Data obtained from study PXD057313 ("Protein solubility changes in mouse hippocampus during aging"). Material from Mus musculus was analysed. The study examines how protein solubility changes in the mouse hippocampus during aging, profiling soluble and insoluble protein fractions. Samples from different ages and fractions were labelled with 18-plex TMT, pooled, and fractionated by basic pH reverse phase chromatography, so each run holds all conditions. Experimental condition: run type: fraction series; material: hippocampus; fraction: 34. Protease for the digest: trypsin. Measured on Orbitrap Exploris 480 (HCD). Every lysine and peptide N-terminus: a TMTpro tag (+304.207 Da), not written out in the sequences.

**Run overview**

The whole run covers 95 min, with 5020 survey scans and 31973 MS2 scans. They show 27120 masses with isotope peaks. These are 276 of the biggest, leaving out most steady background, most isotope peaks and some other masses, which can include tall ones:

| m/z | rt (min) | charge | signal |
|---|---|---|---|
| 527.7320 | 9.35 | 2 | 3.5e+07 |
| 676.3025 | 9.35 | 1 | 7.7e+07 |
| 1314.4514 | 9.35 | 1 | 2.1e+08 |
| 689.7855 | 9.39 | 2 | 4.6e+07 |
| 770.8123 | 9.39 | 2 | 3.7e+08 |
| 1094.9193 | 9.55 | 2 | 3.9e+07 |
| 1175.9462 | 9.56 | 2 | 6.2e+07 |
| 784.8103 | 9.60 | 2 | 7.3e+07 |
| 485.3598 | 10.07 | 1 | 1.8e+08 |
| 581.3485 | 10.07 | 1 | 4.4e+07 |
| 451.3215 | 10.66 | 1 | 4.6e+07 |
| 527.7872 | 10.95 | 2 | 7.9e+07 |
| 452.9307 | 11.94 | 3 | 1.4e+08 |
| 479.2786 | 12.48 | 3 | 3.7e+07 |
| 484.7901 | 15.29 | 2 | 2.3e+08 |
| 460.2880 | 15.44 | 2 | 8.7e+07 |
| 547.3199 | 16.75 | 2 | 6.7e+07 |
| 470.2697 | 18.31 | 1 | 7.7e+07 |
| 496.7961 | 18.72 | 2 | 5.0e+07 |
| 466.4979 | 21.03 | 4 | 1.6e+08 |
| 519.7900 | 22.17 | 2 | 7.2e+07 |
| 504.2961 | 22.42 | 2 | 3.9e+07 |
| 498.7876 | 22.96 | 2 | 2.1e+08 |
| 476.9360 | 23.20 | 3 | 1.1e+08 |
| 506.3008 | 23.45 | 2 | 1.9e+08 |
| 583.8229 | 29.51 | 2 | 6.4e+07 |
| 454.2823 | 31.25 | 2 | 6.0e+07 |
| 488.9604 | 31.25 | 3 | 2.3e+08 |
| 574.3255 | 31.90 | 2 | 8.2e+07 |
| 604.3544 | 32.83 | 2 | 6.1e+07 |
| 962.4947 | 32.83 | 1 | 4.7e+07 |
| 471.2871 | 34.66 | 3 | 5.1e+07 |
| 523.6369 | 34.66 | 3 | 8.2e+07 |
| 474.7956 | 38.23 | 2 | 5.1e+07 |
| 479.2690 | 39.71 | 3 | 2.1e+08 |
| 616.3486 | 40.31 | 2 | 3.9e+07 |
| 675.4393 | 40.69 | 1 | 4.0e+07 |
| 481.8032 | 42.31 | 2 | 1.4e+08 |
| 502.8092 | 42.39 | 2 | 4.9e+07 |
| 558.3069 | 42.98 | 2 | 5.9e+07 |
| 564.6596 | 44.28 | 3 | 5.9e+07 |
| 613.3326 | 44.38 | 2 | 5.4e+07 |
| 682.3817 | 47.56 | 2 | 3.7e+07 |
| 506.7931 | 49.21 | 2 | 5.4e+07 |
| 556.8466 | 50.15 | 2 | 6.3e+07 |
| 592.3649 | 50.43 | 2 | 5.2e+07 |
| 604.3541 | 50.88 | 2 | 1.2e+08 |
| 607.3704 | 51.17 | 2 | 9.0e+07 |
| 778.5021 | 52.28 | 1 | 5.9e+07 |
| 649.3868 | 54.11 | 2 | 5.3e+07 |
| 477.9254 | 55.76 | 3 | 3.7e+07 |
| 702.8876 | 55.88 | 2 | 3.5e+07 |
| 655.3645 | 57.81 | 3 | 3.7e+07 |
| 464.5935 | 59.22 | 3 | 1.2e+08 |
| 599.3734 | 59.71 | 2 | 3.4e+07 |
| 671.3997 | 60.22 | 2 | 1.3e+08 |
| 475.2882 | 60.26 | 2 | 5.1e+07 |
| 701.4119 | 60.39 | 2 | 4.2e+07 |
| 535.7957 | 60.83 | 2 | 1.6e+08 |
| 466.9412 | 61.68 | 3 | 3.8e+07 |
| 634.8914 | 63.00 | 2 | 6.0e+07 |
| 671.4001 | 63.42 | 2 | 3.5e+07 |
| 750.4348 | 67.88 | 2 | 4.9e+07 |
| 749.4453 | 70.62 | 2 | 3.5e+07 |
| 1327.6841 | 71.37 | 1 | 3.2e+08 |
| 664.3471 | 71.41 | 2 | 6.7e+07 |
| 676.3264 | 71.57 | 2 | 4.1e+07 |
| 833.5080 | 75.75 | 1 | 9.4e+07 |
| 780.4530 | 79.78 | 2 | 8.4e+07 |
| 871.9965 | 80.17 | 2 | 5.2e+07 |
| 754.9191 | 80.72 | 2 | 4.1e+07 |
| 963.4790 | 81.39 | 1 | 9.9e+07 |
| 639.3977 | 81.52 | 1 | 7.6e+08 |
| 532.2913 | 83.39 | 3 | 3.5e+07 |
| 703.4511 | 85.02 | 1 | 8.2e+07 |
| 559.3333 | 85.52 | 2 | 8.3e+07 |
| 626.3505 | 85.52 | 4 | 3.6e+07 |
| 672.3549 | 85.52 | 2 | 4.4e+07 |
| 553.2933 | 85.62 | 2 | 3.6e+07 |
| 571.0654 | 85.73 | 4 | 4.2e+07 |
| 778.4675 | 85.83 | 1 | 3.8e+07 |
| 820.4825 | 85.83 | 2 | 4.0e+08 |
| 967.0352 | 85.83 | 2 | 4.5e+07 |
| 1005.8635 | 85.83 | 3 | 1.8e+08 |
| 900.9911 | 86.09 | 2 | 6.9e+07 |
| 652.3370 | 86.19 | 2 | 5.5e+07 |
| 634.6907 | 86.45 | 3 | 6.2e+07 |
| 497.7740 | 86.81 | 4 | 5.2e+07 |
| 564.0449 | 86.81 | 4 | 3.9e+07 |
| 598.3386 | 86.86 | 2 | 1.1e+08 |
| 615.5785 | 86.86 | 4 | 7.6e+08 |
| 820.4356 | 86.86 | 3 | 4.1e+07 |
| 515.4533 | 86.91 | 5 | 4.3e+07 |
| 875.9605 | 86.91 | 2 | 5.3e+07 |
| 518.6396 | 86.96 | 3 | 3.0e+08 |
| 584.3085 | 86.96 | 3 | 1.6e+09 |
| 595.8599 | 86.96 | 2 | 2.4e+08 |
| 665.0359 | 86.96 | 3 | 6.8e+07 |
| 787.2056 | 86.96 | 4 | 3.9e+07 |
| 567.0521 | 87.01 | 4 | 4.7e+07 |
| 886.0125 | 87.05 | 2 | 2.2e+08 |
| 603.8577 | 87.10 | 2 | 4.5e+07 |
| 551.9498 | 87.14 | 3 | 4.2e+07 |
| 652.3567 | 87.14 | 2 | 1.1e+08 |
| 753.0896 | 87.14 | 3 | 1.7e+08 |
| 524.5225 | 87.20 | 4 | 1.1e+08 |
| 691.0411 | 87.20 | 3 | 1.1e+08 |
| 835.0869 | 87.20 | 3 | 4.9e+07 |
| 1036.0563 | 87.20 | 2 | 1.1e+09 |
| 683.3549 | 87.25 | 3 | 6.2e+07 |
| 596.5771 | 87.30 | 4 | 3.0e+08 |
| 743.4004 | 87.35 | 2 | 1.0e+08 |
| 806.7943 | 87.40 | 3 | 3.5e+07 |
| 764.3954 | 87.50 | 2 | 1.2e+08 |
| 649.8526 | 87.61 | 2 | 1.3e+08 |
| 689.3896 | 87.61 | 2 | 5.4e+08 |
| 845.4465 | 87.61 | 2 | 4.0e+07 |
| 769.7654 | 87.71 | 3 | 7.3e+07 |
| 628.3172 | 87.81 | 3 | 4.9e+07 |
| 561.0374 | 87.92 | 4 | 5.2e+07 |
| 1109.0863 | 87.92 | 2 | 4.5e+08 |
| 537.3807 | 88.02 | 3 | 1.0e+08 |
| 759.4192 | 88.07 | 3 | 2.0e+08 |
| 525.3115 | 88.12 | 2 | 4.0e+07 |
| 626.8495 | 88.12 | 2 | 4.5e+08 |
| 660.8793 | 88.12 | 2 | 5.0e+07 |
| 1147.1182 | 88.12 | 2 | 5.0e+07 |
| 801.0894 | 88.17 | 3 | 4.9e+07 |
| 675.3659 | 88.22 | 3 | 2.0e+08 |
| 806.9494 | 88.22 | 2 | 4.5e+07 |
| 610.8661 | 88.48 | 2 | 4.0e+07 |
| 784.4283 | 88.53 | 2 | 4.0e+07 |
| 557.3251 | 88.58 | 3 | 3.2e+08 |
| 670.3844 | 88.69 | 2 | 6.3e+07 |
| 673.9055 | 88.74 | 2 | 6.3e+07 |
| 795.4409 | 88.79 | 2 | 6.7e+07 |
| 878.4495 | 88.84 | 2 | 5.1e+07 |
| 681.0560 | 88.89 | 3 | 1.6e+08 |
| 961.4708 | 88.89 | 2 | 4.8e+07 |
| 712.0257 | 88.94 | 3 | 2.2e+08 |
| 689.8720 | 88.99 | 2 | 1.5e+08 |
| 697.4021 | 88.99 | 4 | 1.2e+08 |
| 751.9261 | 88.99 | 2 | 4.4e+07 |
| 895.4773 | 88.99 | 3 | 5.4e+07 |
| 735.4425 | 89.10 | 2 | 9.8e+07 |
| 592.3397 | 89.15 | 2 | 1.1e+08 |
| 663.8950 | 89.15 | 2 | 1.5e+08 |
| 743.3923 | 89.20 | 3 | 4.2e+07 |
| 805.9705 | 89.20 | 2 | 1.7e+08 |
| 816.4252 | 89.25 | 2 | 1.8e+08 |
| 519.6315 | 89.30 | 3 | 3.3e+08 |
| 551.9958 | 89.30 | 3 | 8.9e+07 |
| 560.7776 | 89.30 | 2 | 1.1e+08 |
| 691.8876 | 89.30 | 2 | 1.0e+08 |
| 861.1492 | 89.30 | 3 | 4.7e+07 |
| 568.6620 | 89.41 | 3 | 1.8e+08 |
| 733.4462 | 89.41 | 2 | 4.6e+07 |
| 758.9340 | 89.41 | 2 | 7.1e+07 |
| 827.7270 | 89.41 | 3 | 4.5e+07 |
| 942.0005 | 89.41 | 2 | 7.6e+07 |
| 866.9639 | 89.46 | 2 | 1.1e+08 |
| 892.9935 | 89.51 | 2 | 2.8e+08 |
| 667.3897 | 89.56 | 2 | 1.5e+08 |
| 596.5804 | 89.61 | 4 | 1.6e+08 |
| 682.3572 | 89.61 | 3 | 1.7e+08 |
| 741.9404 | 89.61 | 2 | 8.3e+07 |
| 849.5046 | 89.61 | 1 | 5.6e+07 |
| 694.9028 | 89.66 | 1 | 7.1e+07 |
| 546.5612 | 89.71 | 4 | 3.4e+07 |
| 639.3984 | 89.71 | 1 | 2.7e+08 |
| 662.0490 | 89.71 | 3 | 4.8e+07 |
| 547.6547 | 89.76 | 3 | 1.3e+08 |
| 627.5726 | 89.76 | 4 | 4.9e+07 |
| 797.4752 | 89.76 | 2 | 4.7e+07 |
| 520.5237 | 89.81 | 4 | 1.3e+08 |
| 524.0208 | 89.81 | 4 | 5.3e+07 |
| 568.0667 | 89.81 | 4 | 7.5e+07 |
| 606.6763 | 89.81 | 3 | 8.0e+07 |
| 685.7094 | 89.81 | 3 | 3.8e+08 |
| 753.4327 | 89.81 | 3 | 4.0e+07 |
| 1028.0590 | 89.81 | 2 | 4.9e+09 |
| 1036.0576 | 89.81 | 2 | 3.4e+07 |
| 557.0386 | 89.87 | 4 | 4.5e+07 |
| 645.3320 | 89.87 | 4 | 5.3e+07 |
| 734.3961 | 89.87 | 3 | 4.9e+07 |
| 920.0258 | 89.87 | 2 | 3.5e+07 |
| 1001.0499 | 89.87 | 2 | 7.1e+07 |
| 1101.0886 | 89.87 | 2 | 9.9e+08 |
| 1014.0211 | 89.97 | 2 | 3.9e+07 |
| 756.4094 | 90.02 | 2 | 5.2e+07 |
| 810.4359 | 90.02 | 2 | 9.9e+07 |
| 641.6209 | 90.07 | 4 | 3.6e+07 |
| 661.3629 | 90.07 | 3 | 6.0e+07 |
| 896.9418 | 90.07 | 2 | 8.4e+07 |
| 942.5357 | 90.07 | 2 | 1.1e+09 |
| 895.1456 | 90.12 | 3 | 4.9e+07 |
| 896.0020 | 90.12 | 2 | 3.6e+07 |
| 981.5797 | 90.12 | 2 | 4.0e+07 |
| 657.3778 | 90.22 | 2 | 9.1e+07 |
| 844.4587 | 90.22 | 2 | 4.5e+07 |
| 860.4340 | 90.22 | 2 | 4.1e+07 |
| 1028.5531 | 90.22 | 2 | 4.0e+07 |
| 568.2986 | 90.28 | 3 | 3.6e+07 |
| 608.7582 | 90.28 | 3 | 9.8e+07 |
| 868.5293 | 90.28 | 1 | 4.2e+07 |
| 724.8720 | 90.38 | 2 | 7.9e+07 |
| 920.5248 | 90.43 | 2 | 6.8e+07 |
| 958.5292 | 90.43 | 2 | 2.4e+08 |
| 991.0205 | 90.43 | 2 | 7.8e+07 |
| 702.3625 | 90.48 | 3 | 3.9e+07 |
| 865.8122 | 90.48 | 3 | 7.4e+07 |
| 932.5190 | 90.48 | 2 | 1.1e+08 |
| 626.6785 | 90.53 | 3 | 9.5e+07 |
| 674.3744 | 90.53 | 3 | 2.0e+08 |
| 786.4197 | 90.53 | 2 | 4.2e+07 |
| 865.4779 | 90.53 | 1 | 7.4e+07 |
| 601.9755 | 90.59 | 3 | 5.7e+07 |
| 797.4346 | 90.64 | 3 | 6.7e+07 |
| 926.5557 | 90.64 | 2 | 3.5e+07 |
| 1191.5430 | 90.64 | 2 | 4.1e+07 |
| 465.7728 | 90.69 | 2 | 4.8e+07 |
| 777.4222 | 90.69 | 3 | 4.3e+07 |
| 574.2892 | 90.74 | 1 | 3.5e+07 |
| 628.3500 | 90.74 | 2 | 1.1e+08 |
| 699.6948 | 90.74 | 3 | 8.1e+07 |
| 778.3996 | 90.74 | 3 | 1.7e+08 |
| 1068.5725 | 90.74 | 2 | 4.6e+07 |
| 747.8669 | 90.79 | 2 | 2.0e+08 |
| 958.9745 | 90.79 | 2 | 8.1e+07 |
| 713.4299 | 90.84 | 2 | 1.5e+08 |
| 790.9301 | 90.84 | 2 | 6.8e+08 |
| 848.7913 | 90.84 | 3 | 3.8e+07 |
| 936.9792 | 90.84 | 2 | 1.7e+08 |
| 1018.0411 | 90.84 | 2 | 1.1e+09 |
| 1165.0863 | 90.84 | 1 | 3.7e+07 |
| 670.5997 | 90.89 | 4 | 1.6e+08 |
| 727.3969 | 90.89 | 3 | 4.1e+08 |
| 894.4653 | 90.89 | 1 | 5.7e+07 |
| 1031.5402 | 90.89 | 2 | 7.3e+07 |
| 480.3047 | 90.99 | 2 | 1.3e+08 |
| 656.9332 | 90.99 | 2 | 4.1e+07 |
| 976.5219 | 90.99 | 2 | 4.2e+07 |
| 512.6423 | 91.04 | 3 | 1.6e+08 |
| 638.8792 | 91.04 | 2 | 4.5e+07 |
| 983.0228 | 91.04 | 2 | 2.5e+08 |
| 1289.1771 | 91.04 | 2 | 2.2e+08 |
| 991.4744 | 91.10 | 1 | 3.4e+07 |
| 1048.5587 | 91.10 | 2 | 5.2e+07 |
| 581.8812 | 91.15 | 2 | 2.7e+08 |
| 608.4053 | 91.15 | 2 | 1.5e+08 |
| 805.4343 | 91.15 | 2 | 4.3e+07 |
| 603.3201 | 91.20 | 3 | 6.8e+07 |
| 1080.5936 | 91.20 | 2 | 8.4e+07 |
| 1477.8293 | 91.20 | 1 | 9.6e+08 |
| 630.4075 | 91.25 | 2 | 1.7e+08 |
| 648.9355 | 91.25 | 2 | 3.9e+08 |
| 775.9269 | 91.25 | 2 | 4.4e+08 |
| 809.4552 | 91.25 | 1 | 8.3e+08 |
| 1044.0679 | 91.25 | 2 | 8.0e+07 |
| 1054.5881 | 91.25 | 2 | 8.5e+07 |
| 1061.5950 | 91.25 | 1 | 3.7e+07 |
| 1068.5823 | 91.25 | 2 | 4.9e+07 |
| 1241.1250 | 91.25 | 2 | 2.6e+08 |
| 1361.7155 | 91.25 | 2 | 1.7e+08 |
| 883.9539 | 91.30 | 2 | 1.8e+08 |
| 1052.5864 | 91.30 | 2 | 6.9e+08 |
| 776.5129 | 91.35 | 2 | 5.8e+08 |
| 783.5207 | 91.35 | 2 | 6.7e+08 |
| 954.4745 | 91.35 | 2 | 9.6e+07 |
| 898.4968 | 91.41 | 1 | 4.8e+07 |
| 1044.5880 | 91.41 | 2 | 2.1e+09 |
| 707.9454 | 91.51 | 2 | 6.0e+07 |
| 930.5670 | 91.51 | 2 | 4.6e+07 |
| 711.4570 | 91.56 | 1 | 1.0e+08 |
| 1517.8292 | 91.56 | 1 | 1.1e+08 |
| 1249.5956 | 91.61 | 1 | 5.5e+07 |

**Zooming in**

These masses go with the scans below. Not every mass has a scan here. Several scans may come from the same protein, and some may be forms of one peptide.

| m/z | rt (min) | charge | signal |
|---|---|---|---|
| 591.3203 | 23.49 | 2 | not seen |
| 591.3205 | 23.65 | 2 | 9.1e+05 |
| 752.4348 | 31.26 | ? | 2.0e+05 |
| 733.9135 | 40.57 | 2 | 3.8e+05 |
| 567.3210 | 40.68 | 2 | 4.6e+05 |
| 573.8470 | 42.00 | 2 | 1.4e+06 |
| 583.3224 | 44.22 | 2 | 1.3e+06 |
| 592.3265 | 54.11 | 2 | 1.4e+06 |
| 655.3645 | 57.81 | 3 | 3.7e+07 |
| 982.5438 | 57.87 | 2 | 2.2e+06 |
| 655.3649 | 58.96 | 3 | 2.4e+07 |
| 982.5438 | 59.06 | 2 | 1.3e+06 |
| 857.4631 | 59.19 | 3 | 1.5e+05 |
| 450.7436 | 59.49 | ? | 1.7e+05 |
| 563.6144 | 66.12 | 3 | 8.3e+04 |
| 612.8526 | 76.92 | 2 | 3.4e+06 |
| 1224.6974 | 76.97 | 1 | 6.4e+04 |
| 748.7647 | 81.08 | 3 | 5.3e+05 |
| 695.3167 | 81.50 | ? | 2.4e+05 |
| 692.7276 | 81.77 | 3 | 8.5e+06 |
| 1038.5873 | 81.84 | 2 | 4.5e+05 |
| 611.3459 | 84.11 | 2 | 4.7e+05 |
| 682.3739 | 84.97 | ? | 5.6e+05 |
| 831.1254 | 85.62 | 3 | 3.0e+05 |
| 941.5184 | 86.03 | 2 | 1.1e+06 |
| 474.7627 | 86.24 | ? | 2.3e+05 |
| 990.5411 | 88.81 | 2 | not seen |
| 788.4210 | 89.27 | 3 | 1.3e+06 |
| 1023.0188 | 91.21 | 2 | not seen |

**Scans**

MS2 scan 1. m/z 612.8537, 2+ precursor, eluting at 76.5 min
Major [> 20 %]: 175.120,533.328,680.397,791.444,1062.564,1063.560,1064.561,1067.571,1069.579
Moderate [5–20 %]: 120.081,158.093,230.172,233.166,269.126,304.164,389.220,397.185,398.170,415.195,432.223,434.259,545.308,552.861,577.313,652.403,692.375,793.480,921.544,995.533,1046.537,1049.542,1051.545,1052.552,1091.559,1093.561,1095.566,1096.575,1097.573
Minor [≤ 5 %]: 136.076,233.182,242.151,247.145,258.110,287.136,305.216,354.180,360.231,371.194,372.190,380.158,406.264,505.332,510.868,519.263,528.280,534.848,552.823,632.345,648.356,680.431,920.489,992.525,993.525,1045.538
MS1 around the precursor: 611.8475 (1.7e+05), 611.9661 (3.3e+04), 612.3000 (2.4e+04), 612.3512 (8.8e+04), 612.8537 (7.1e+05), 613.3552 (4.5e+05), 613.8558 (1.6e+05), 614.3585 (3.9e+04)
Peak labels:
m/z 175.120: y1 +R
m/z 304.164: y2 +E
m/z 432.223: y3 +Q
m/z 545.308: y4 +I
m/z 692.375: y5 +F
m/z 791.444: y6 +V
m/z 434.259: b1 +E
m/z 533.328: b2 +V
m/z 680.397: b3 +F
m/z 793.480: b4 +I
m/z 921.544: b5 +Q
m/z 158.093: y1-NH3
m/z 287.136: y2-NH3
m/z 415.195: y3-NH3
m/z 528.280: y4-NH3
m/z 406.264: a1
m/z 505.332: a2
m/z 652.403: a3
m/z 360.231: int(VFI)
m/z 371.194: int(IQE)
m/z 389.220: int(FIQ)
m/z 120.081: imm F
m/z 305.216: tag ion
Ranking:
1. EVFIQER, 99%
Source protein: Cortactin-binding protein 2 (Cttnbp2, B9EJA2)

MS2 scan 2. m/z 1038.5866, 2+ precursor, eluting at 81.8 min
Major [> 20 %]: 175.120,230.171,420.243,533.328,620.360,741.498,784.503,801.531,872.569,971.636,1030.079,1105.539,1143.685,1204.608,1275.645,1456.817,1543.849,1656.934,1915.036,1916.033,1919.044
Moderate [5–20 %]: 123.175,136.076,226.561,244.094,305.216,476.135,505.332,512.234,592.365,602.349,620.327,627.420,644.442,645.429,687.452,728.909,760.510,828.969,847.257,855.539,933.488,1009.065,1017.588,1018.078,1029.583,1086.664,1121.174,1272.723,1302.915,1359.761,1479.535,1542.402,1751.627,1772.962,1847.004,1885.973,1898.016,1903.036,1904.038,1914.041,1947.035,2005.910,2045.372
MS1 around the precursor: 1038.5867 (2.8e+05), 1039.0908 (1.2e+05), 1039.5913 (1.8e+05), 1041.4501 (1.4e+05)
Peak labels:
m/z 175.120: y1 +R
m/z 801.531: y4 +PPK
m/z 872.569: y5 +A
m/z 971.636: y6 +V
m/z 1086.664: y7 +D
m/z 1143.685: y8 +G
m/z 1272.723: y9 +E
m/z 1359.761: y10 +S
m/z 1456.817: y11 +P
m/z 728.909: y11++
m/z 1543.849: y12 +S
m/z 1656.934: y13 +L
m/z 828.969: y13++
m/z 420.243: b1 +D
m/z 533.328: b2 +L
m/z 620.360: b3 +S
m/z 933.488: b6 +PSE
m/z 1105.539: b8 +GD
m/z 1204.608: b9 +V
m/z 1275.645: b10 +A
m/z 687.452: y3-NH3
m/z 784.503: y4-NH3
m/z 855.539: y5-NH3
m/z 602.349: b3-H2O
m/z 505.332: a2
m/z 592.365: a3
m/z 1029.583: prec-H2O++
m/z 1030.079: prec-NH3++
m/z 627.420: int(PPK)
m/z 305.216: tag ion
Ranking:
1. DLSPSEGDVAPPKR, 99%
Source protein: Capping protein inhibiting regulator of actin like (Cracdl, E9Q3M9)

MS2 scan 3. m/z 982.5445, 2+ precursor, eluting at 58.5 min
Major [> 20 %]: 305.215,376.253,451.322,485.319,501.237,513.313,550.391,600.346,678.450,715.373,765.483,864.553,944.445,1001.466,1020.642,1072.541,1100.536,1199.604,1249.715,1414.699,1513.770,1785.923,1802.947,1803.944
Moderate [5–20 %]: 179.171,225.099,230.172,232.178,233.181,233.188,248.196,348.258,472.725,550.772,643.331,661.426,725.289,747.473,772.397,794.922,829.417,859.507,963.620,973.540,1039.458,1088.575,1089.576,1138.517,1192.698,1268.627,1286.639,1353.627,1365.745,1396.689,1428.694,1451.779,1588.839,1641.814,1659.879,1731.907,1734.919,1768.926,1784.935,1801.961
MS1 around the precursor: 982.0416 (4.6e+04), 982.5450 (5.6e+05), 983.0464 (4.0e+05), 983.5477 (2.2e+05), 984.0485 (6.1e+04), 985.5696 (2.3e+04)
Peak labels:
m/z 451.322: y1 +K
m/z 550.391: y2 +V
m/z 678.450: y3 +Q
m/z 765.483: y4 +S
m/z 864.553: y5 +V
m/z 963.620: y6 +V
m/z 1020.642: y7 +G
m/z 1192.698: y9 +GD
m/z 1249.715: y10 +G
m/z 1451.779: y12 +SD
m/z 1588.839: y13 +H
m/z 794.922: y13++
m/z 376.253: b1 +A
m/z 513.313: b2 +H
m/z 600.346: b3 +S
m/z 715.373: b4 +D
m/z 772.397: b5 +G
m/z 829.417: b6 +G
m/z 944.445: b7 +D
m/z 472.725: b7++
m/z 1001.466: b8 +G
m/z 501.237: b8++
m/z 1100.536: b9 +V
m/z 550.772: b9++
m/z 1199.604: b10 +V
m/z 1286.639: b11 +S
m/z 1414.699: b12 +Q
m/z 1513.770: b13 +V
m/z 661.426: y3-NH3
m/z 747.473: y4-H2O
m/z 1268.627: b11-H2O
m/z 1396.689: b12-H2O
m/z 348.258: a1
m/z 485.319: a2
m/z 1072.541: a9
m/z 973.540: prec-H2O++
m/z 225.099: int(HS)
m/z 305.215: tag ion
Ranking:
1. AHSDGGDGVVSQVK, 99%
Source protein: Contactin-1 (Cntn1, P12960)

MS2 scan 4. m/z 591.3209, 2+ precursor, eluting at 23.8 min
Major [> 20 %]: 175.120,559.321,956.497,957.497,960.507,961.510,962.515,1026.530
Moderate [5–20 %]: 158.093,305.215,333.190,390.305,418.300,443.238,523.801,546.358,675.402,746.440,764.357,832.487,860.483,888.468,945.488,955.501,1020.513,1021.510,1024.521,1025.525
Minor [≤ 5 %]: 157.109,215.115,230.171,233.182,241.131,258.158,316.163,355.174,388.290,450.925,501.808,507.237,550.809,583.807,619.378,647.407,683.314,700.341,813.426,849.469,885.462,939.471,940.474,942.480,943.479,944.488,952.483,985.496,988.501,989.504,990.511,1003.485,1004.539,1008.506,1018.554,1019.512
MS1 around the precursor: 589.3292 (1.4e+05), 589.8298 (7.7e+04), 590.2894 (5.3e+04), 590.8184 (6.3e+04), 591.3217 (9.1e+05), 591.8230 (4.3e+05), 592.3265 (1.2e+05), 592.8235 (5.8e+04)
Peak labels:
m/z 175.120: y1 +R
m/z 507.237: y4 +ANM[+15.9949]
m/z 418.300: b1 +L
m/z 546.358: b2 +Q
m/z 675.402: b3 +E
m/z 746.440: b4 +A
m/z 860.483: b5 +N
m/z 157.109: y1-H2O
m/z 158.093: y1-NH3
m/z 258.158: y2-CH4SO
m/z 443.238: y4-CH4SO
m/z 700.341: y6-CH4SO
m/z 989.504: b6-H2O
m/z 390.305: a1
m/z 647.407: a3
m/z 832.487: a5
m/z 559.321: prec-CH4SO++
m/z 305.215: tag ion
Ranking:
1. LQEANM[+15.9949]R, 90%
Source protein: Rab GTPase-activating protein 1 (Rabgap1, A2AWA9)

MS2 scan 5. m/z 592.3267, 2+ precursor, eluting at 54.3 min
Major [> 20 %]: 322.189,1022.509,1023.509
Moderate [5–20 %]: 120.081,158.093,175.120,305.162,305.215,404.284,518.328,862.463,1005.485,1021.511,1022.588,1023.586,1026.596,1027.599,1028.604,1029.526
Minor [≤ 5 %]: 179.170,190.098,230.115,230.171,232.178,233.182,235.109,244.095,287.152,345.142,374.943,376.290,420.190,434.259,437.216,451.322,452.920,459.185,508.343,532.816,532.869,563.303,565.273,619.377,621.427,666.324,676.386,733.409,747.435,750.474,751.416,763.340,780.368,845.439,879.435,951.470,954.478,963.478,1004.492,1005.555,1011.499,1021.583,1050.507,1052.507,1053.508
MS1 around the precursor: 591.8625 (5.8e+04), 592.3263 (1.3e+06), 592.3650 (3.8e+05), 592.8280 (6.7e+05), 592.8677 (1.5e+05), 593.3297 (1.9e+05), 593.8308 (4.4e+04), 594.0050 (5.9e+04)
Peak labels:
m/z 175.120: y1 +R
m/z 322.189: y2 +F
m/z 437.216: y3 +D
m/z 565.273: y4 +Q
m/z 666.324: y5 +T
m/z 780.368: y6 +N
m/z 404.284: b1 +V
m/z 518.328: b2 +N
m/z 619.377: b3 +T
m/z 747.435: b4 +Q
m/z 862.463: b5 +D
m/z 158.093: y1-NH3
m/z 305.162: y2-NH3
m/z 420.190: y3-NH3
m/z 763.340: y6-NH3
m/z 845.439: b5-NH3
m/z 376.290: a1
m/z 230.115: int(TQ)
m/z 244.095: int(QD)
m/z 345.142: int(TQD)
m/z 459.185: int(NTQD)
m/z 120.081: imm F
m/z 305.215: tag ion
Ranking:
1. VNTQDFR, 99%
Source protein: Tight junction protein 2 (Tjp2, Q9Z0U1)

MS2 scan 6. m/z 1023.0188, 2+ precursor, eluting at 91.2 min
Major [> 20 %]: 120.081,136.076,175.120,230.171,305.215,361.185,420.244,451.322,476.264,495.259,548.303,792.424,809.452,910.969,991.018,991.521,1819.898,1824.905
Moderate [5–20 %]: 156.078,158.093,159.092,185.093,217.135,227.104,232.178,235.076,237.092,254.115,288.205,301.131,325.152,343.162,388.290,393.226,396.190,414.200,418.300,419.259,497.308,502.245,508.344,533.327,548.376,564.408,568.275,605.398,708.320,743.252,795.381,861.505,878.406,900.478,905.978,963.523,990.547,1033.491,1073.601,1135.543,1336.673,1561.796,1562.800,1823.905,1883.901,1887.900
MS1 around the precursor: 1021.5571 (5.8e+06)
Peak labels:
m/z 175.120: y1 +R
m/z 393.226: y3 +AF
m/z 420.244: b1 +D
m/z 533.327: b2 +L
m/z 861.505: b5 +SLQ
m/z 990.547: b6 +E
m/z 158.093: y1-NH3
m/z 476.264: y4-CH4SO
m/z 878.406: y8-CH4SO
m/z 1561.796: y14-CH4SO
m/z 991.018: prec-CH4SO++
m/z 120.081: imm F
m/z 305.215: tag ion
m/z 991.521: prec-CH4SO++ 13C
m/z 1562.800: y14-CH4SO 13C
Ranking:
1. DLSLQEISAEDM[+15.9949]AFR, 90%
Source protein: Ermin (Ermn, Q5EBJ4)

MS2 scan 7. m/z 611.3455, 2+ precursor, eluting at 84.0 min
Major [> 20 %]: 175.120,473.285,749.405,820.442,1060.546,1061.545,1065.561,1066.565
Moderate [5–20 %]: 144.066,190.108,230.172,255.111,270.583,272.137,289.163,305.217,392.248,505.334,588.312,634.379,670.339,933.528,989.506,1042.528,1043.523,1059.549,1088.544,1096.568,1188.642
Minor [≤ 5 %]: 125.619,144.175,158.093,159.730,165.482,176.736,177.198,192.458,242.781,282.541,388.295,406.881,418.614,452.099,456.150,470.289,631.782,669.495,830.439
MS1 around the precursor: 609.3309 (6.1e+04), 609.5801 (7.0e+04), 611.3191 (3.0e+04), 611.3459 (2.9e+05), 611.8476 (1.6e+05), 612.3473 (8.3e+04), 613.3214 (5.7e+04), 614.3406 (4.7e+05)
Peak labels:
m/z 175.120: y1 +R
m/z 289.163: y2 +N
m/z 473.285: y4 +AL
m/z 588.312: y5 +D
m/z 830.439: y7 +LE
m/z 392.248: b1 +S
m/z 505.334: b2 +L
m/z 634.379: b3 +E
m/z 749.405: b4 +D
m/z 820.442: b5 +A
m/z 933.528: b6 +L
m/z 158.093: y1-NH3
m/z 272.137: y2-NH3
m/z 305.217: tag ion
Ranking:
1. SLEDALNR, 99%
Source protein: MICOS complex subunit Mic60 (Immt, Q8CAQ8)

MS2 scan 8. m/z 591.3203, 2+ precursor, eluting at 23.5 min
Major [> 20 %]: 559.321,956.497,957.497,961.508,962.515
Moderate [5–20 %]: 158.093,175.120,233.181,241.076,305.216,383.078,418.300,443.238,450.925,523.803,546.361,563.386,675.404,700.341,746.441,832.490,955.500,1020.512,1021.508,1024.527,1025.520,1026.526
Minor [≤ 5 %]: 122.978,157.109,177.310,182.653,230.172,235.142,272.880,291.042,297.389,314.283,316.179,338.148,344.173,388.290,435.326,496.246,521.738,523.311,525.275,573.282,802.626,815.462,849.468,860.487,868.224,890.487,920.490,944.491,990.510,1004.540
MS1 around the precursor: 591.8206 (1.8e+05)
Same precursor as scan 4 and at about the same time. The peaks in common include scan 4's b1, b2, b3, b4, b5 and y1.
Peak labels:
m/z 175.120: y1 +R
m/z 418.300: b1 +L
m/z 546.361: b2 +Q
m/z 675.404: b3 +E
m/z 746.441: b4 +A
m/z 860.487: b5 +N
m/z 157.109: y1-H2O
m/z 158.093: y1-NH3
m/z 443.238: y4-CH4SO
m/z 700.341: y6-CH4SO
m/z 832.490: a5
m/z 559.321: prec-CH4SO++
m/z 305.216: tag ion
Ranking:
1. LQEANM[+15.9949]R, 90%
Source protein: Rab GTPase-activating protein 1 (Rabgap1, A2AWA9)

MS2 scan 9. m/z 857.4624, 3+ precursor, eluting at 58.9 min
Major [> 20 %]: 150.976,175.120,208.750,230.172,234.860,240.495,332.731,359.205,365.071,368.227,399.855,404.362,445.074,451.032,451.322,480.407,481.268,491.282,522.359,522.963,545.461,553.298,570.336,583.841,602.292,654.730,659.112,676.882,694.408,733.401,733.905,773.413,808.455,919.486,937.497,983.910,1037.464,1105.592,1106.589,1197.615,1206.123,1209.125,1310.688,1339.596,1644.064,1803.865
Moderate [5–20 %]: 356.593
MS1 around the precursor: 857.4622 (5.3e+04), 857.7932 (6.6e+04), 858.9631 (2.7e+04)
Peak labels:
m/z 451.322: y1 +K
m/z 522.359: y2 +A
m/z 694.408: y4 +GD
m/z 808.455: y5 +N
m/z 937.497: y6 +E
m/z 1105.592: y8 +PA
m/z 553.298: y8++
m/z 491.282: b2 +AD
m/z 583.841: b6++
m/z 733.401: b9++ +ANN
m/z 919.486: y6-H2O
m/z 773.413: b10-NH3++
Ranking:
1. ADAGKDANNPAENGDAK, 99%
Source protein: Non-histone chromosomal protein HMG-17 (Hmgn2, P09602)

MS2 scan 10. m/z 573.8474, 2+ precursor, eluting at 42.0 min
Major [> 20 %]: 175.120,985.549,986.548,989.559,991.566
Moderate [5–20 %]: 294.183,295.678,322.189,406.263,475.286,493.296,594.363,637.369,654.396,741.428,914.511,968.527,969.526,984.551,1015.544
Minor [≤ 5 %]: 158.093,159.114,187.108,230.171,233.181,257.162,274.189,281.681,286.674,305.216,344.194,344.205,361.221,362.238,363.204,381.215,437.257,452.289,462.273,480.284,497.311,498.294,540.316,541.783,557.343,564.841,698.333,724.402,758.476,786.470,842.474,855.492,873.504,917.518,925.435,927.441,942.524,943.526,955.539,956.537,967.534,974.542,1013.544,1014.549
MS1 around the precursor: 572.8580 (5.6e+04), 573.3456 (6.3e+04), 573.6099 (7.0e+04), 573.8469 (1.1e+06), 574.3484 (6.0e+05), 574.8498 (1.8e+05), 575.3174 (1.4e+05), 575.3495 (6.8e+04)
Peak labels:
m/z 175.120: y1 +R
m/z 274.189: y2 +V
m/z 361.221: y3 +S
m/z 557.343: y5 +PV
m/z 654.396: y6 +P
m/z 741.428: y7 +S
m/z 406.263: b1 +T
m/z 493.296: b2 +S
m/z 786.470: b5 +PPV
m/z 873.504: b6 +S
m/z 158.093: y1-NH3
m/z 257.162: y2-NH3
m/z 344.194: y3-NH3
m/z 540.316: y5-NH3
m/z 637.369: y6-NH3
m/z 724.402: y7-NH3
m/z 475.286: b2-H2O
m/z 855.492: b6-H2O
m/z 758.476: a5
m/z 564.841: prec-H2O++
m/z 294.183: int(PPV)
m/z 381.215: int(SPPV)
m/z 480.284: int(PPVSV)
m/z 305.216: tag ion
Ranking:
1. TSPPVSVR, 99%
Source protein: Syntaphilin (Snph, Q80U23)

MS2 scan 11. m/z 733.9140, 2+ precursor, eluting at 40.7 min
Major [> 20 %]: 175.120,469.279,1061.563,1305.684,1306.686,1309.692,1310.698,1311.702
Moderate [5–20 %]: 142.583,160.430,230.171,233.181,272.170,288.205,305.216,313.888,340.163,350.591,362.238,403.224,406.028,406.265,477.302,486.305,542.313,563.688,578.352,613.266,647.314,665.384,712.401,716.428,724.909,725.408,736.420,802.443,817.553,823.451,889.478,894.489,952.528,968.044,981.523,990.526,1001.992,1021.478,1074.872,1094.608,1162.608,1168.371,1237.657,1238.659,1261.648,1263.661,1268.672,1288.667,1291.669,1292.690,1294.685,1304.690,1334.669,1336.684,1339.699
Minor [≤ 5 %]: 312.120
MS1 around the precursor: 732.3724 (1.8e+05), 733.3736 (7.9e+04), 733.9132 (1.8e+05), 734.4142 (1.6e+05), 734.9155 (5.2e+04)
Peak labels:
m/z 175.120: y1 +R
m/z 288.205: y2 +L
m/z 486.305: y4 +PT
m/z 802.443: y8
m/z 889.478: y9 +S
m/z 990.526: y10 +T
m/z 1061.563: y11 +A
m/z 406.265: b1 +T
m/z 477.302: b2 +A
m/z 578.352: b3 +T
m/z 665.384: b4 +S
m/z 736.420: b5 +A
m/z 823.451: b6 +S
m/z 894.489: b7 +A
m/z 981.523: b8 +S
m/z 469.279: y4-NH3
m/z 724.909: prec-H2O++
m/z 725.408: prec-NH3++
m/z 305.216: tag ion
Ranking:
1. TATSASASPTLR, 99%
Source protein: Auxilin (Dnajc6, Q80TZ3)

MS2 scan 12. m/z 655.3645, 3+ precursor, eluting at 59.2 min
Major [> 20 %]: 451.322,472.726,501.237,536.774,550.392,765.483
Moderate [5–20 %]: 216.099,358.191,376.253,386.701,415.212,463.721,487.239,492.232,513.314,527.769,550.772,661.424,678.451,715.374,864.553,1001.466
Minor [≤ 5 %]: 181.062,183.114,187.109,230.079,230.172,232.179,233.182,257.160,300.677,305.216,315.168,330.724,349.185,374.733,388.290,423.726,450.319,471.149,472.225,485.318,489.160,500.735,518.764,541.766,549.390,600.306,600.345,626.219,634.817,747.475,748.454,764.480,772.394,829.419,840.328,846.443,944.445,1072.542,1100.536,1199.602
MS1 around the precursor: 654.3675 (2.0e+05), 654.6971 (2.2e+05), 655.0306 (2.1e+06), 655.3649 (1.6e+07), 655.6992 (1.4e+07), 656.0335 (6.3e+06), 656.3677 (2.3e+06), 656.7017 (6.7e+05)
The same neutral mass as scan 3, at another charge. Shared peaks include that scan's b9, b9++, b10, y1, y2, y3, y4 and y5.
Peak labels:
m/z 451.322: y1 +K
m/z 550.392: y2 +V
m/z 678.451: y3 +Q
m/z 765.483: y4 +S
m/z 864.553: y5 +V
m/z 376.253: b1 +A
m/z 513.314: b2 +H
m/z 257.160: b2++
m/z 600.345: b3 +S
m/z 300.677: b3++
m/z 715.374: b4 +D
m/z 358.191: b4++
m/z 772.394: b5 +G
m/z 386.701: b5++
m/z 829.419: b6 +G
m/z 415.212: b6++
m/z 944.445: b7 +D
m/z 472.726: b7++
m/z 1001.466: b8 +G
m/z 501.237: b8++
m/z 1100.536: b9 +V
m/z 550.772: b9++
m/z 1199.602: b10 +V
m/z 600.306: b10++
m/z 661.424: y3-NH3
m/z 747.475: y4-H2O
m/z 748.454: y4-NH3
m/z 374.733: y4-NH3++
m/z 349.185: b4-H2O++
m/z 463.721: b7-H2O++
m/z 492.232: b8-H2O++
m/z 541.766: b9-H2O++
m/z 634.817: b11-H2O++
m/z 485.318: a2
m/z 1072.542: a9
m/z 187.109: int(VS)
m/z 216.099: int(SQ)
m/z 230.079: int(DGG)
m/z 315.168: int(VSQ)
m/z 305.216: tag ion
Ranking:
1. AHSDGGDGVVSQVK, 99%
Source protein: Contactin-1 (Cntn1, P12960)

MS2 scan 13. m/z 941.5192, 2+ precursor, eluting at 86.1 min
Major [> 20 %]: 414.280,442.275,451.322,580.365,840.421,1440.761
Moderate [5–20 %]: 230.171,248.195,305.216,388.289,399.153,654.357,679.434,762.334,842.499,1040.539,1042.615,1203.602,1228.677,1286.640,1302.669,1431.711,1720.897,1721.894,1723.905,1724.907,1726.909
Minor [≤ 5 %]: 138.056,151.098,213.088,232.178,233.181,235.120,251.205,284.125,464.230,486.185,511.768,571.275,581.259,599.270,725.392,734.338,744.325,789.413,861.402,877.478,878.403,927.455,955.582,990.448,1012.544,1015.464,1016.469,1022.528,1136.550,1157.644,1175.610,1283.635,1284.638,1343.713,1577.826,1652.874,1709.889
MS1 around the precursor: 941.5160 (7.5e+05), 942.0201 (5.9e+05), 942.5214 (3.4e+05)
Peak labels:
m/z 451.322: y1 +K
m/z 580.365: y2 +E
m/z 679.434: y3 +V
m/z 842.499: y4 +Y
m/z 955.582: y5 +L
m/z 1042.615: y6 +S
m/z 1157.644: y7 +D
m/z 1228.677: y8 +A
m/z 1343.713: y9 +D
m/z 1440.761: y10 +P
m/z 442.275: b1 +H
m/z 654.357: b3 +PD
m/z 725.392: b4 +A
m/z 840.421: b5 +D
m/z 927.455: b6 +S
m/z 464.230: b6++
m/z 1040.539: b7 +L
m/z 1203.602: b8 +Y
m/z 1302.669: b9 +V
m/z 1431.711: b10 +E
m/z 1022.528: b7-H2O
m/z 511.768: b7-H2O++
m/z 414.280: a1
m/z 1012.544: a7
m/z 1175.610: a8
m/z 213.088: int(PD)
m/z 284.125: int(PDA)
m/z 399.153: int(PDAD)
m/z 486.185: int(PDADS)
m/z 599.270: int(PDADSL)
m/z 305.216: tag ion
Ranking:
1. HPDADSLYVEK, 99%
Source protein: Tyrosine--tRNA ligase, cytoplasmic (Yars1, Q91WQ3)

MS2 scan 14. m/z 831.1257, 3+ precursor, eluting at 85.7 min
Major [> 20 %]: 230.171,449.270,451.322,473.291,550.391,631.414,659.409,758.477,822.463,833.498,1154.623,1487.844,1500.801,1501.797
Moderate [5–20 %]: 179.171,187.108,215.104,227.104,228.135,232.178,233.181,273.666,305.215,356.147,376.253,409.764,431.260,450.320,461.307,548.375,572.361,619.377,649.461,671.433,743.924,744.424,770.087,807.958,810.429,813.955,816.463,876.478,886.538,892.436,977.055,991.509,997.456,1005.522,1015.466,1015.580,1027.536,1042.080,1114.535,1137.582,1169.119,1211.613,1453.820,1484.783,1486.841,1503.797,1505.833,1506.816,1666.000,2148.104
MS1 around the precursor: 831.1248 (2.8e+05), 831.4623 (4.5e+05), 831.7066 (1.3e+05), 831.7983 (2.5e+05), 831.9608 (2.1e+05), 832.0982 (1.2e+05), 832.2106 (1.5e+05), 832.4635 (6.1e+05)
Peak labels:
m/z 451.322: y1 +K
m/z 548.375: y2 +P
m/z 409.764: y4++ +NR
m/z 1486.841: y11
m/z 743.924: y11++
m/z 892.436: b6
m/z 1005.522: b7 +L
m/z 305.215: tag ion
m/z 744.424: y11++ 13C
m/z 1487.844: y11 13C
Ranking:
1. NSAEEGLPANSALDNRPK, 90%
Source protein: 1-phosphatidylinositol 3-phosphate 5-kinase (Pikfyve, Q9Z1T6)

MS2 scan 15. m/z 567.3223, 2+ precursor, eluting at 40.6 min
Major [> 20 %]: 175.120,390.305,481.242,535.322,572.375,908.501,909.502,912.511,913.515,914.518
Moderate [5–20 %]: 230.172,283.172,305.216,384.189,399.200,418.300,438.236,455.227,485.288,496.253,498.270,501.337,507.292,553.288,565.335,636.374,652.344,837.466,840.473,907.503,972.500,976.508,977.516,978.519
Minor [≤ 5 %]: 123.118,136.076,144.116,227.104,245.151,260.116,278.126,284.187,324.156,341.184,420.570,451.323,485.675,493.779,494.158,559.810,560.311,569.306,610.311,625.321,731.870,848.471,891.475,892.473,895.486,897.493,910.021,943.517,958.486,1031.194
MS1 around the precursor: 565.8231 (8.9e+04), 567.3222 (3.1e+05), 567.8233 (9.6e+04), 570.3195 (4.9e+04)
Peak labels:
m/z 175.120: y1 +R
m/z 498.270: y4 +PPE
m/z 569.306: y5 +A
m/z 418.300: b1 +I
m/z 565.335: b2 +M[+15.9949]
m/z 636.374: b3 +A
m/z 384.189: y3-NH3
m/z 481.242: y4-NH3
m/z 652.344: y6-CH4SO
m/z 501.337: b2-CH4SO
m/z 572.375: b3-CH4SO
m/z 390.305: a1
m/z 535.322: prec-CH4SO++
m/z 324.156: int(PPE)
m/z 305.216: tag ion
Ranking:
1. IM[+15.9949]APPER, 90%
Source protein: Capping protein inhibiting regulator of actin like (Cracdl, E9Q3M9)

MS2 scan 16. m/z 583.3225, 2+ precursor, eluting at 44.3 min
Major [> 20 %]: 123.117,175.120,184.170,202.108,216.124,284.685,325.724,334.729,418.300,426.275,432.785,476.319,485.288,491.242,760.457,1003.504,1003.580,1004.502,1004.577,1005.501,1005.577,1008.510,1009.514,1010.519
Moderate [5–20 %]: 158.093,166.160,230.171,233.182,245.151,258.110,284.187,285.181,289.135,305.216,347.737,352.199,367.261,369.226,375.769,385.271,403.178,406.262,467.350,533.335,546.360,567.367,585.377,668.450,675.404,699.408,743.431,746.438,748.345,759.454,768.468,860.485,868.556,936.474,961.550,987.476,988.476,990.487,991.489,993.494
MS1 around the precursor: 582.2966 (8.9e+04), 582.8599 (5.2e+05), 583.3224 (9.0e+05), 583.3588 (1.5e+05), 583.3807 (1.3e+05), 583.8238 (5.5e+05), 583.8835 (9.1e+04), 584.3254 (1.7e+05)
Against scan 8, this peptide measures about 16.00 Da lighter. Recurring here: scan 8's b1, b2, b3, b4, b5 and y1.
Peak labels:
m/z 175.120: y1 +R
m/z 491.242: y4 +ANM
m/z 748.345: y6 +QE
m/z 418.300: b1 +L
m/z 546.360: b2 +Q
m/z 675.404: b3 +E
m/z 746.438: b4 +A
m/z 860.485: b5 +N
m/z 158.093: y1-NH3
m/z 289.135: y2-NH3
m/z 403.178: y3-NH3
m/z 305.216: tag ion
Ranking:
1. LQEANMR, 90%
Source protein: Rab GTPase-activating protein 1 (Rabgap1, A2AWA9)

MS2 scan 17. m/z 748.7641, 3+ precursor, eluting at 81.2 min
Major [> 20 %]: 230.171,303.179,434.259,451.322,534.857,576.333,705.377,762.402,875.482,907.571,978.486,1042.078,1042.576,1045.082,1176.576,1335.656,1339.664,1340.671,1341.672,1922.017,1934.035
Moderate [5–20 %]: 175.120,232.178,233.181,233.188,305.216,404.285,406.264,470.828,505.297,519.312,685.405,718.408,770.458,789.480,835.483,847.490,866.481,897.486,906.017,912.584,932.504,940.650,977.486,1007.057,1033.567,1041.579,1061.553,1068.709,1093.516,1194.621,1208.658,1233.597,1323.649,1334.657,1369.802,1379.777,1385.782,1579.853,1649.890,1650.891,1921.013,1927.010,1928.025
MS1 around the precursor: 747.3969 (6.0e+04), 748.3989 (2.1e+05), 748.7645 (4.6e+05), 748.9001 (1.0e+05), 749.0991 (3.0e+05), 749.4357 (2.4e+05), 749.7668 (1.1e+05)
Peak labels:
m/z 451.322: y1 +K
m/z 940.650: y3 +GK
m/z 470.828: y3++
m/z 1068.709: y5 +GA
m/z 534.857: y5++
m/z 1369.802: y8 +GED
m/z 685.405: y8++
m/z 770.458: y10++ +GL
m/z 906.017: y13++ +AAE
m/z 434.259: b1 +E
m/z 505.297: b2 +A
m/z 576.333: b3 +A
m/z 705.377: b4 +E
m/z 762.402: b5 +G
m/z 875.482: b6 +L
m/z 932.504: b7 +G
m/z 1061.553: b8 +E
m/z 1176.576: b9 +D
m/z 1233.597: b10 +G
m/z 897.486: b13++ +AGK
m/z 406.264: a1
m/z 847.490: a6
m/z 305.216: tag ion
Ranking:
1. EAAEGLGEDGAGKK, 99%
Source protein: Capping protein inhibiting regulator of actin like (Cracdl, E9Q3M9)

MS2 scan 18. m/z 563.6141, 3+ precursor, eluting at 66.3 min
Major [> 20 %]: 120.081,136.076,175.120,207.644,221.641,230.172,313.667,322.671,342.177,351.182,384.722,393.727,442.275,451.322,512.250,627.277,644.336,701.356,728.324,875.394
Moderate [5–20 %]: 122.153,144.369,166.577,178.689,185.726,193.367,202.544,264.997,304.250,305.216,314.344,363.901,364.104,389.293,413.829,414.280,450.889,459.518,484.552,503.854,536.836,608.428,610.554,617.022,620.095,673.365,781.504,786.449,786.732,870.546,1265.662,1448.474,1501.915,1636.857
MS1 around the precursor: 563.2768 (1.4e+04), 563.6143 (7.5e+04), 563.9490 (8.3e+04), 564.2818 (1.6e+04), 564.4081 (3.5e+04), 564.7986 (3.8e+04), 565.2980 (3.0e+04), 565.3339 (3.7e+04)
Peak labels:
m/z 175.120: y1 +R
m/z 512.250: y4 +SYS
m/z 627.277: y5 +D
m/z 728.324: y6 +T
m/z 875.394: y7 +F
m/z 442.275: b1 +H
m/z 221.641: b1++
m/z 644.336: b3 +SD
m/z 322.671: b3++
m/z 701.356: b4 +G
m/z 351.182: b4++
m/z 313.667: b3-H2O++
m/z 342.177: b4-H2O++
m/z 414.280: a1
m/z 673.365: a4
m/z 120.081: imm F
m/z 136.076: imm Y
m/z 305.216: tag ion
Ranking:
1. HSDGIFTDSYSR, 99%
Source protein: Pituitary adenylate cyclase-activating polypeptide (Adcyap1, O70176)

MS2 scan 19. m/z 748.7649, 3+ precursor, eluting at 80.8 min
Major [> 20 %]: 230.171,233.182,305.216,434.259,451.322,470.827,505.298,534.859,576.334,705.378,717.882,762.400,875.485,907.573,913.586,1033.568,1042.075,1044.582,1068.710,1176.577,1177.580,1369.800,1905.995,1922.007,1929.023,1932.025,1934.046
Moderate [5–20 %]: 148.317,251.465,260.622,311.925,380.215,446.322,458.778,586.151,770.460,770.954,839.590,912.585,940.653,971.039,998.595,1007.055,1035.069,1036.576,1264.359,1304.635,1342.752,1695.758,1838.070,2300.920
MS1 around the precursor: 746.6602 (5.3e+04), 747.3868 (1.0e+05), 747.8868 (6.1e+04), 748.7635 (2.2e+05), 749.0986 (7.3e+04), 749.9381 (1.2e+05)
The same precursor as scan 17 and at about the same time. Recurring here: that scan's b9, y1, y3, y3++, y5, y5++, y8 and y10++.
Peak labels:
m/z 451.322: y1 +K
m/z 940.653: y3 +GK
m/z 470.827: y3++
m/z 1068.710: y5 +GA
m/z 534.859: y5++
m/z 1369.800: y8 +GED
m/z 770.460: y10++ +GL
m/z 434.259: b1 +E
m/z 505.298: b2 +A
m/z 576.334: b3 +A
m/z 705.378: b4 +E
m/z 762.400: b5 +G
m/z 875.485: b6 +L
m/z 1176.577: b9 +GED
m/z 1304.635: b11 +GA
m/z 305.216: tag ion
m/z 770.954: y10++ 13C
m/z 1177.580: b9 13C
Ranking:
1. EAAEGLGEDGAGKK, 99%
Source protein: Capping protein inhibiting regulator of actin like (Cracdl, E9Q3M9)

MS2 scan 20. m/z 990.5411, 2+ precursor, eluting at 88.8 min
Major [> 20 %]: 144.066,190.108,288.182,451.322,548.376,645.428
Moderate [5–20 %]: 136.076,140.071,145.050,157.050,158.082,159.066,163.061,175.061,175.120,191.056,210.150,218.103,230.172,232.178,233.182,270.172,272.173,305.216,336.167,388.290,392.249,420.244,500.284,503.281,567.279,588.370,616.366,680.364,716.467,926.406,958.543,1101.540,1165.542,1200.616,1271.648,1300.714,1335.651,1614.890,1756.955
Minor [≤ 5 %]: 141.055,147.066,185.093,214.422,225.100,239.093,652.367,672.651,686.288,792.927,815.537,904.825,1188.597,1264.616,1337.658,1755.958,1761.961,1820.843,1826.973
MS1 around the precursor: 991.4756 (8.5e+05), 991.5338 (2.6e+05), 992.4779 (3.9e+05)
Peak labels:
m/z 451.322: y1 +K
m/z 548.376: y2 +P
m/z 645.428: y3 +P
m/z 716.467: y4 +A
m/z 815.537: y5 +V
m/z 1300.714: y10
m/z 420.244: b1 +D
m/z 567.279: b2 +M[+15.9949]
m/z 680.364: b3 +L
m/z 1165.542: b8
m/z 1264.616: b9 +V
m/z 1335.651: b10 +A
m/z 503.281: b2-CH4SO
m/z 616.366: b3-CH4SO
m/z 1101.540: b8-CH4SO
m/z 1200.616: b9-CH4SO
m/z 1271.648: b10-CH4SO
m/z 392.249: a1
m/z 652.367: a3
m/z 958.543: prec-CH4SO++
m/z 305.216: tag ion
Ranking:
1. DM[+15.9949]LPSEGDVAPPK, 99%
Source protein: Capping protein inhibiting regulator of actin like (Cracdl, E9Q3M9)

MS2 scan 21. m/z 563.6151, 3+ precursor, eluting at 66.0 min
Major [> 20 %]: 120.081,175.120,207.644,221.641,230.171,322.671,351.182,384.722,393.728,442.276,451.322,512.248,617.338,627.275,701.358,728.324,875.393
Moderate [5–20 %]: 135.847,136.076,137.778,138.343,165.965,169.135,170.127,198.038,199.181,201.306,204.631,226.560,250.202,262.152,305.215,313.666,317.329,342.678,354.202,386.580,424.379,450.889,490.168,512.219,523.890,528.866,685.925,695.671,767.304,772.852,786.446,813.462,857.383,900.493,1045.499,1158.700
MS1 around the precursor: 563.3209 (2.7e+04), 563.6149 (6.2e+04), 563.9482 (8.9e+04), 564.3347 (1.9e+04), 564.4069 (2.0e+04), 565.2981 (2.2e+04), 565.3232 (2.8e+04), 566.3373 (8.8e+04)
Same precursor as scan 18 and at about the same time. The peaks in common include scan 18's b3++, b4, b4++, y1, y4, y5, y6 and y7.
Peak labels:
m/z 175.120: y1 +R
m/z 262.152: y2 +S
m/z 512.248: y4 +SY
m/z 627.275: y5 +D
m/z 728.324: y6 +T
m/z 875.393: y7 +F
m/z 1045.499: y9 +GI
m/z 442.276: b1 +H
m/z 221.641: b1++
m/z 322.671: b3++ +SD
m/z 701.358: b4 +G
m/z 351.182: b4++
m/z 857.383: y7-H2O
m/z 313.666: b3-H2O++
m/z 120.081: imm F
m/z 136.076: imm Y
m/z 305.215: tag ion
Ranking:
1. HSDGIFTDSYSR, 99%
Source protein: Pituitary adenylate cyclase-activating polypeptide (Adcyap1, O70176)

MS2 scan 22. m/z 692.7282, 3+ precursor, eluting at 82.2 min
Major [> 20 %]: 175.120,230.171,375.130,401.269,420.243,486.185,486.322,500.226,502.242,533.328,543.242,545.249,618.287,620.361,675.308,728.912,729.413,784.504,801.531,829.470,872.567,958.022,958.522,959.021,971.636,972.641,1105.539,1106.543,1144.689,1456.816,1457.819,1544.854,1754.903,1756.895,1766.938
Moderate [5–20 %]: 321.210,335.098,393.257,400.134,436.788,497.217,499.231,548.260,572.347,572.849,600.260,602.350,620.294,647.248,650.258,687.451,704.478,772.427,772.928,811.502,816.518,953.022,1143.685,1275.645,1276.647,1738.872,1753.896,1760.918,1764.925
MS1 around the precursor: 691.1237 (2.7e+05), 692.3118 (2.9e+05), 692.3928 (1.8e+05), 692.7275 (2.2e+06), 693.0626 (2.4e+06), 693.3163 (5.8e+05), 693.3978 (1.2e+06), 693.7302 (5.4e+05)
The same neutral mass as scan 2, in a different charge state and at about the same time. Shared peaks include that scan's b10, y1, y4, y5, y6, y8, y11 and y11++.
Peak labels:
m/z 175.120: y1 +R
m/z 704.478: y3 +PK
m/z 801.531: y4 +P
m/z 401.269: y4++
m/z 872.567: y5 +A
m/z 436.788: y5++
m/z 971.636: y6 +V
m/z 486.322: y6++
m/z 1143.685: y8 +GD
m/z 572.347: y8++
m/z 1456.816: y11 +PSE
m/z 728.912: y11++
m/z 772.427: y12++ +S
m/z 420.243: b1 +D
m/z 533.328: b2 +L
m/z 620.361: b3 +S
m/z 1105.539: b8
m/z 1275.645: b10 +VA
m/z 687.451: y3-NH3
m/z 784.504: y4-NH3
m/z 602.350: b3-H2O
m/z 486.185: int(PSEGD)
m/z 572.849: y8++ 13C
m/z 772.928: y12++ 13C
m/z 972.641: y6 13C
m/z 1106.543: b8 13C
m/z 1144.689: y8 13C
m/z 1276.647: b10 13C
m/z 1457.819: y11 13C
Ranking:
1. DLSPSEGDVAPPKR, 99%
Source protein: Capping protein inhibiting regulator of actin like (Cracdl, E9Q3M9)

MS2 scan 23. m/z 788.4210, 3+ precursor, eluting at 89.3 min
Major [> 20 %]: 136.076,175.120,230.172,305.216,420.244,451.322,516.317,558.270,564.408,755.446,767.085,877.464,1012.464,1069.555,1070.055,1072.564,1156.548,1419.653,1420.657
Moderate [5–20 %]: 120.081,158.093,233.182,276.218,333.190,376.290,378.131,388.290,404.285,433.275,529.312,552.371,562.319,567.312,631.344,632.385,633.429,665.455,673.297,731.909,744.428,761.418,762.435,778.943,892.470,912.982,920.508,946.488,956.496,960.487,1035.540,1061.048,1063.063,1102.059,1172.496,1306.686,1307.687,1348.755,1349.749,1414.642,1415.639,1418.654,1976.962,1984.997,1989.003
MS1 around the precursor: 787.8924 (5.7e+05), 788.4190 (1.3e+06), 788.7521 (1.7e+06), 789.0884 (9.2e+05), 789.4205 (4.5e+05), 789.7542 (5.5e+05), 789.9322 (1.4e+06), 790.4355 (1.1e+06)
Peak labels:
m/z 175.120: y1 +R
m/z 516.317: y4 +LLD
m/z 631.344: y5 +D
m/z 744.428: y6 +I
m/z 632.385: y8++ +SK
m/z 912.982: y13++
m/z 956.496: y14++ +S
m/z 158.093: y1-NH3
m/z 562.319: b3-CH4SO
m/z 767.085: prec-CH4SO+++
m/z 305.216: tag ion
Ranking:
1. M[+15.9949]SSSEEESKIDLLDR, 99%
Source protein: Tyrosine--tRNA ligase, cytoplasmic (Yars1, Q91WQ3)

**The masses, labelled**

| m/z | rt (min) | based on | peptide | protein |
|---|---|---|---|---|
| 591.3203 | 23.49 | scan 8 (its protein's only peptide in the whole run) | LQEANM[+15.9949]R | Rabgap1 (rests on one peptide) |
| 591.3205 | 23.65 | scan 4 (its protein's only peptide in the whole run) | LQEANM[+15.9949]R | Rabgap1 (rests on one peptide) |
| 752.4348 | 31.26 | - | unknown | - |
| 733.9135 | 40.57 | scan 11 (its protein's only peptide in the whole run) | TATSASASPTLR | Dnajc6 (rests on one peptide) |
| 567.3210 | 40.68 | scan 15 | IM[+15.9949]APPER | Cracdl |
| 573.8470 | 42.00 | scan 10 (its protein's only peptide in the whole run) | TSPPVSVR | Snph (rests on one peptide) |
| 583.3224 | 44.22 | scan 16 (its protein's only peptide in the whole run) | LQEANMR | Rabgap1 (rests on one peptide) |
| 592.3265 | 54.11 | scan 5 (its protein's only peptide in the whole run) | VNTQDFR | Tjp2 (rests on one peptide) |
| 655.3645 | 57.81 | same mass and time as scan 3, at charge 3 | AHSDGGDGVVSQVK | Cntn1 |
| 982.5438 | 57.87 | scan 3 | AHSDGGDGVVSQVK | Cntn1 |
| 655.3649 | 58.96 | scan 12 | AHSDGGDGVVSQVK | Cntn1 |
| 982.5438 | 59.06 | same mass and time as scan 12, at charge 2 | AHSDGGDGVVSQVK | Cntn1 |
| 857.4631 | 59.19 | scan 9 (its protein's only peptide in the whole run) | ADAGKDANNPAENGDAK | Hmgn2 (rests on one peptide) |
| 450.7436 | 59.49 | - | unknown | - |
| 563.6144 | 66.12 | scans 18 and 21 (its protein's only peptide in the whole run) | HSDGIFTDSYSR | Adcyap1 (rests on one peptide) |
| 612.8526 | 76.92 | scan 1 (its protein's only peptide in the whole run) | EVFIQER | Cttnbp2 (rests on one peptide) |
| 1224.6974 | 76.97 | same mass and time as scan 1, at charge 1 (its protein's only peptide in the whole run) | EVFIQER | Cttnbp2 (rests on one peptide) |
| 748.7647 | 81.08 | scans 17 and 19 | EAAEGLGEDGAGKK | Cracdl |
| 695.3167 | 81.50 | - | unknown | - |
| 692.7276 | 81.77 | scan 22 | DLSPSEGDVAPPKR | Cracdl |
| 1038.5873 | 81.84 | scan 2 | DLSPSEGDVAPPKR | Cracdl |
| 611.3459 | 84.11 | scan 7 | SLEDALNR | Immt |
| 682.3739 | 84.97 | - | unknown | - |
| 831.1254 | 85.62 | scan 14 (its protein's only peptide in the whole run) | NSAEEGLPANSALDNRPK | Pikfyve (rests on one peptide) |
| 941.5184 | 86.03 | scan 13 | HPDADSLYVEK | Yars1 |
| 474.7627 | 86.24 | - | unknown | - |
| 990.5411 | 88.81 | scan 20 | DM[+15.9949]LPSEGDVAPPK | Cracdl |
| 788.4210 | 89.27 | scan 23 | M[+15.9949]SSSEEESKIDLLDR | Yars1 |
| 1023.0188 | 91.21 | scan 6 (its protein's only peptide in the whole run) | DLSLQEISAEDM[+15.9949]AFR | Ermn (rests on one peptide) |

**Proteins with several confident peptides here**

- Scans 2, 15, 17, 19, 20 and 22: 4 peptides of Capping protein inhibiting regulator of actin like (Cracdl, E9Q3M9). These scans cover residues 13-26, 484-496, 498-504 and 610-623 of its 1175 residues.
- Scans 13 and 23: 2 peptides of Tyrosine--tRNA ligase, cytoplasmic (Yars1, Q91WQ3). These scans cover residues 223-237 and 381-391 of its 528 residues.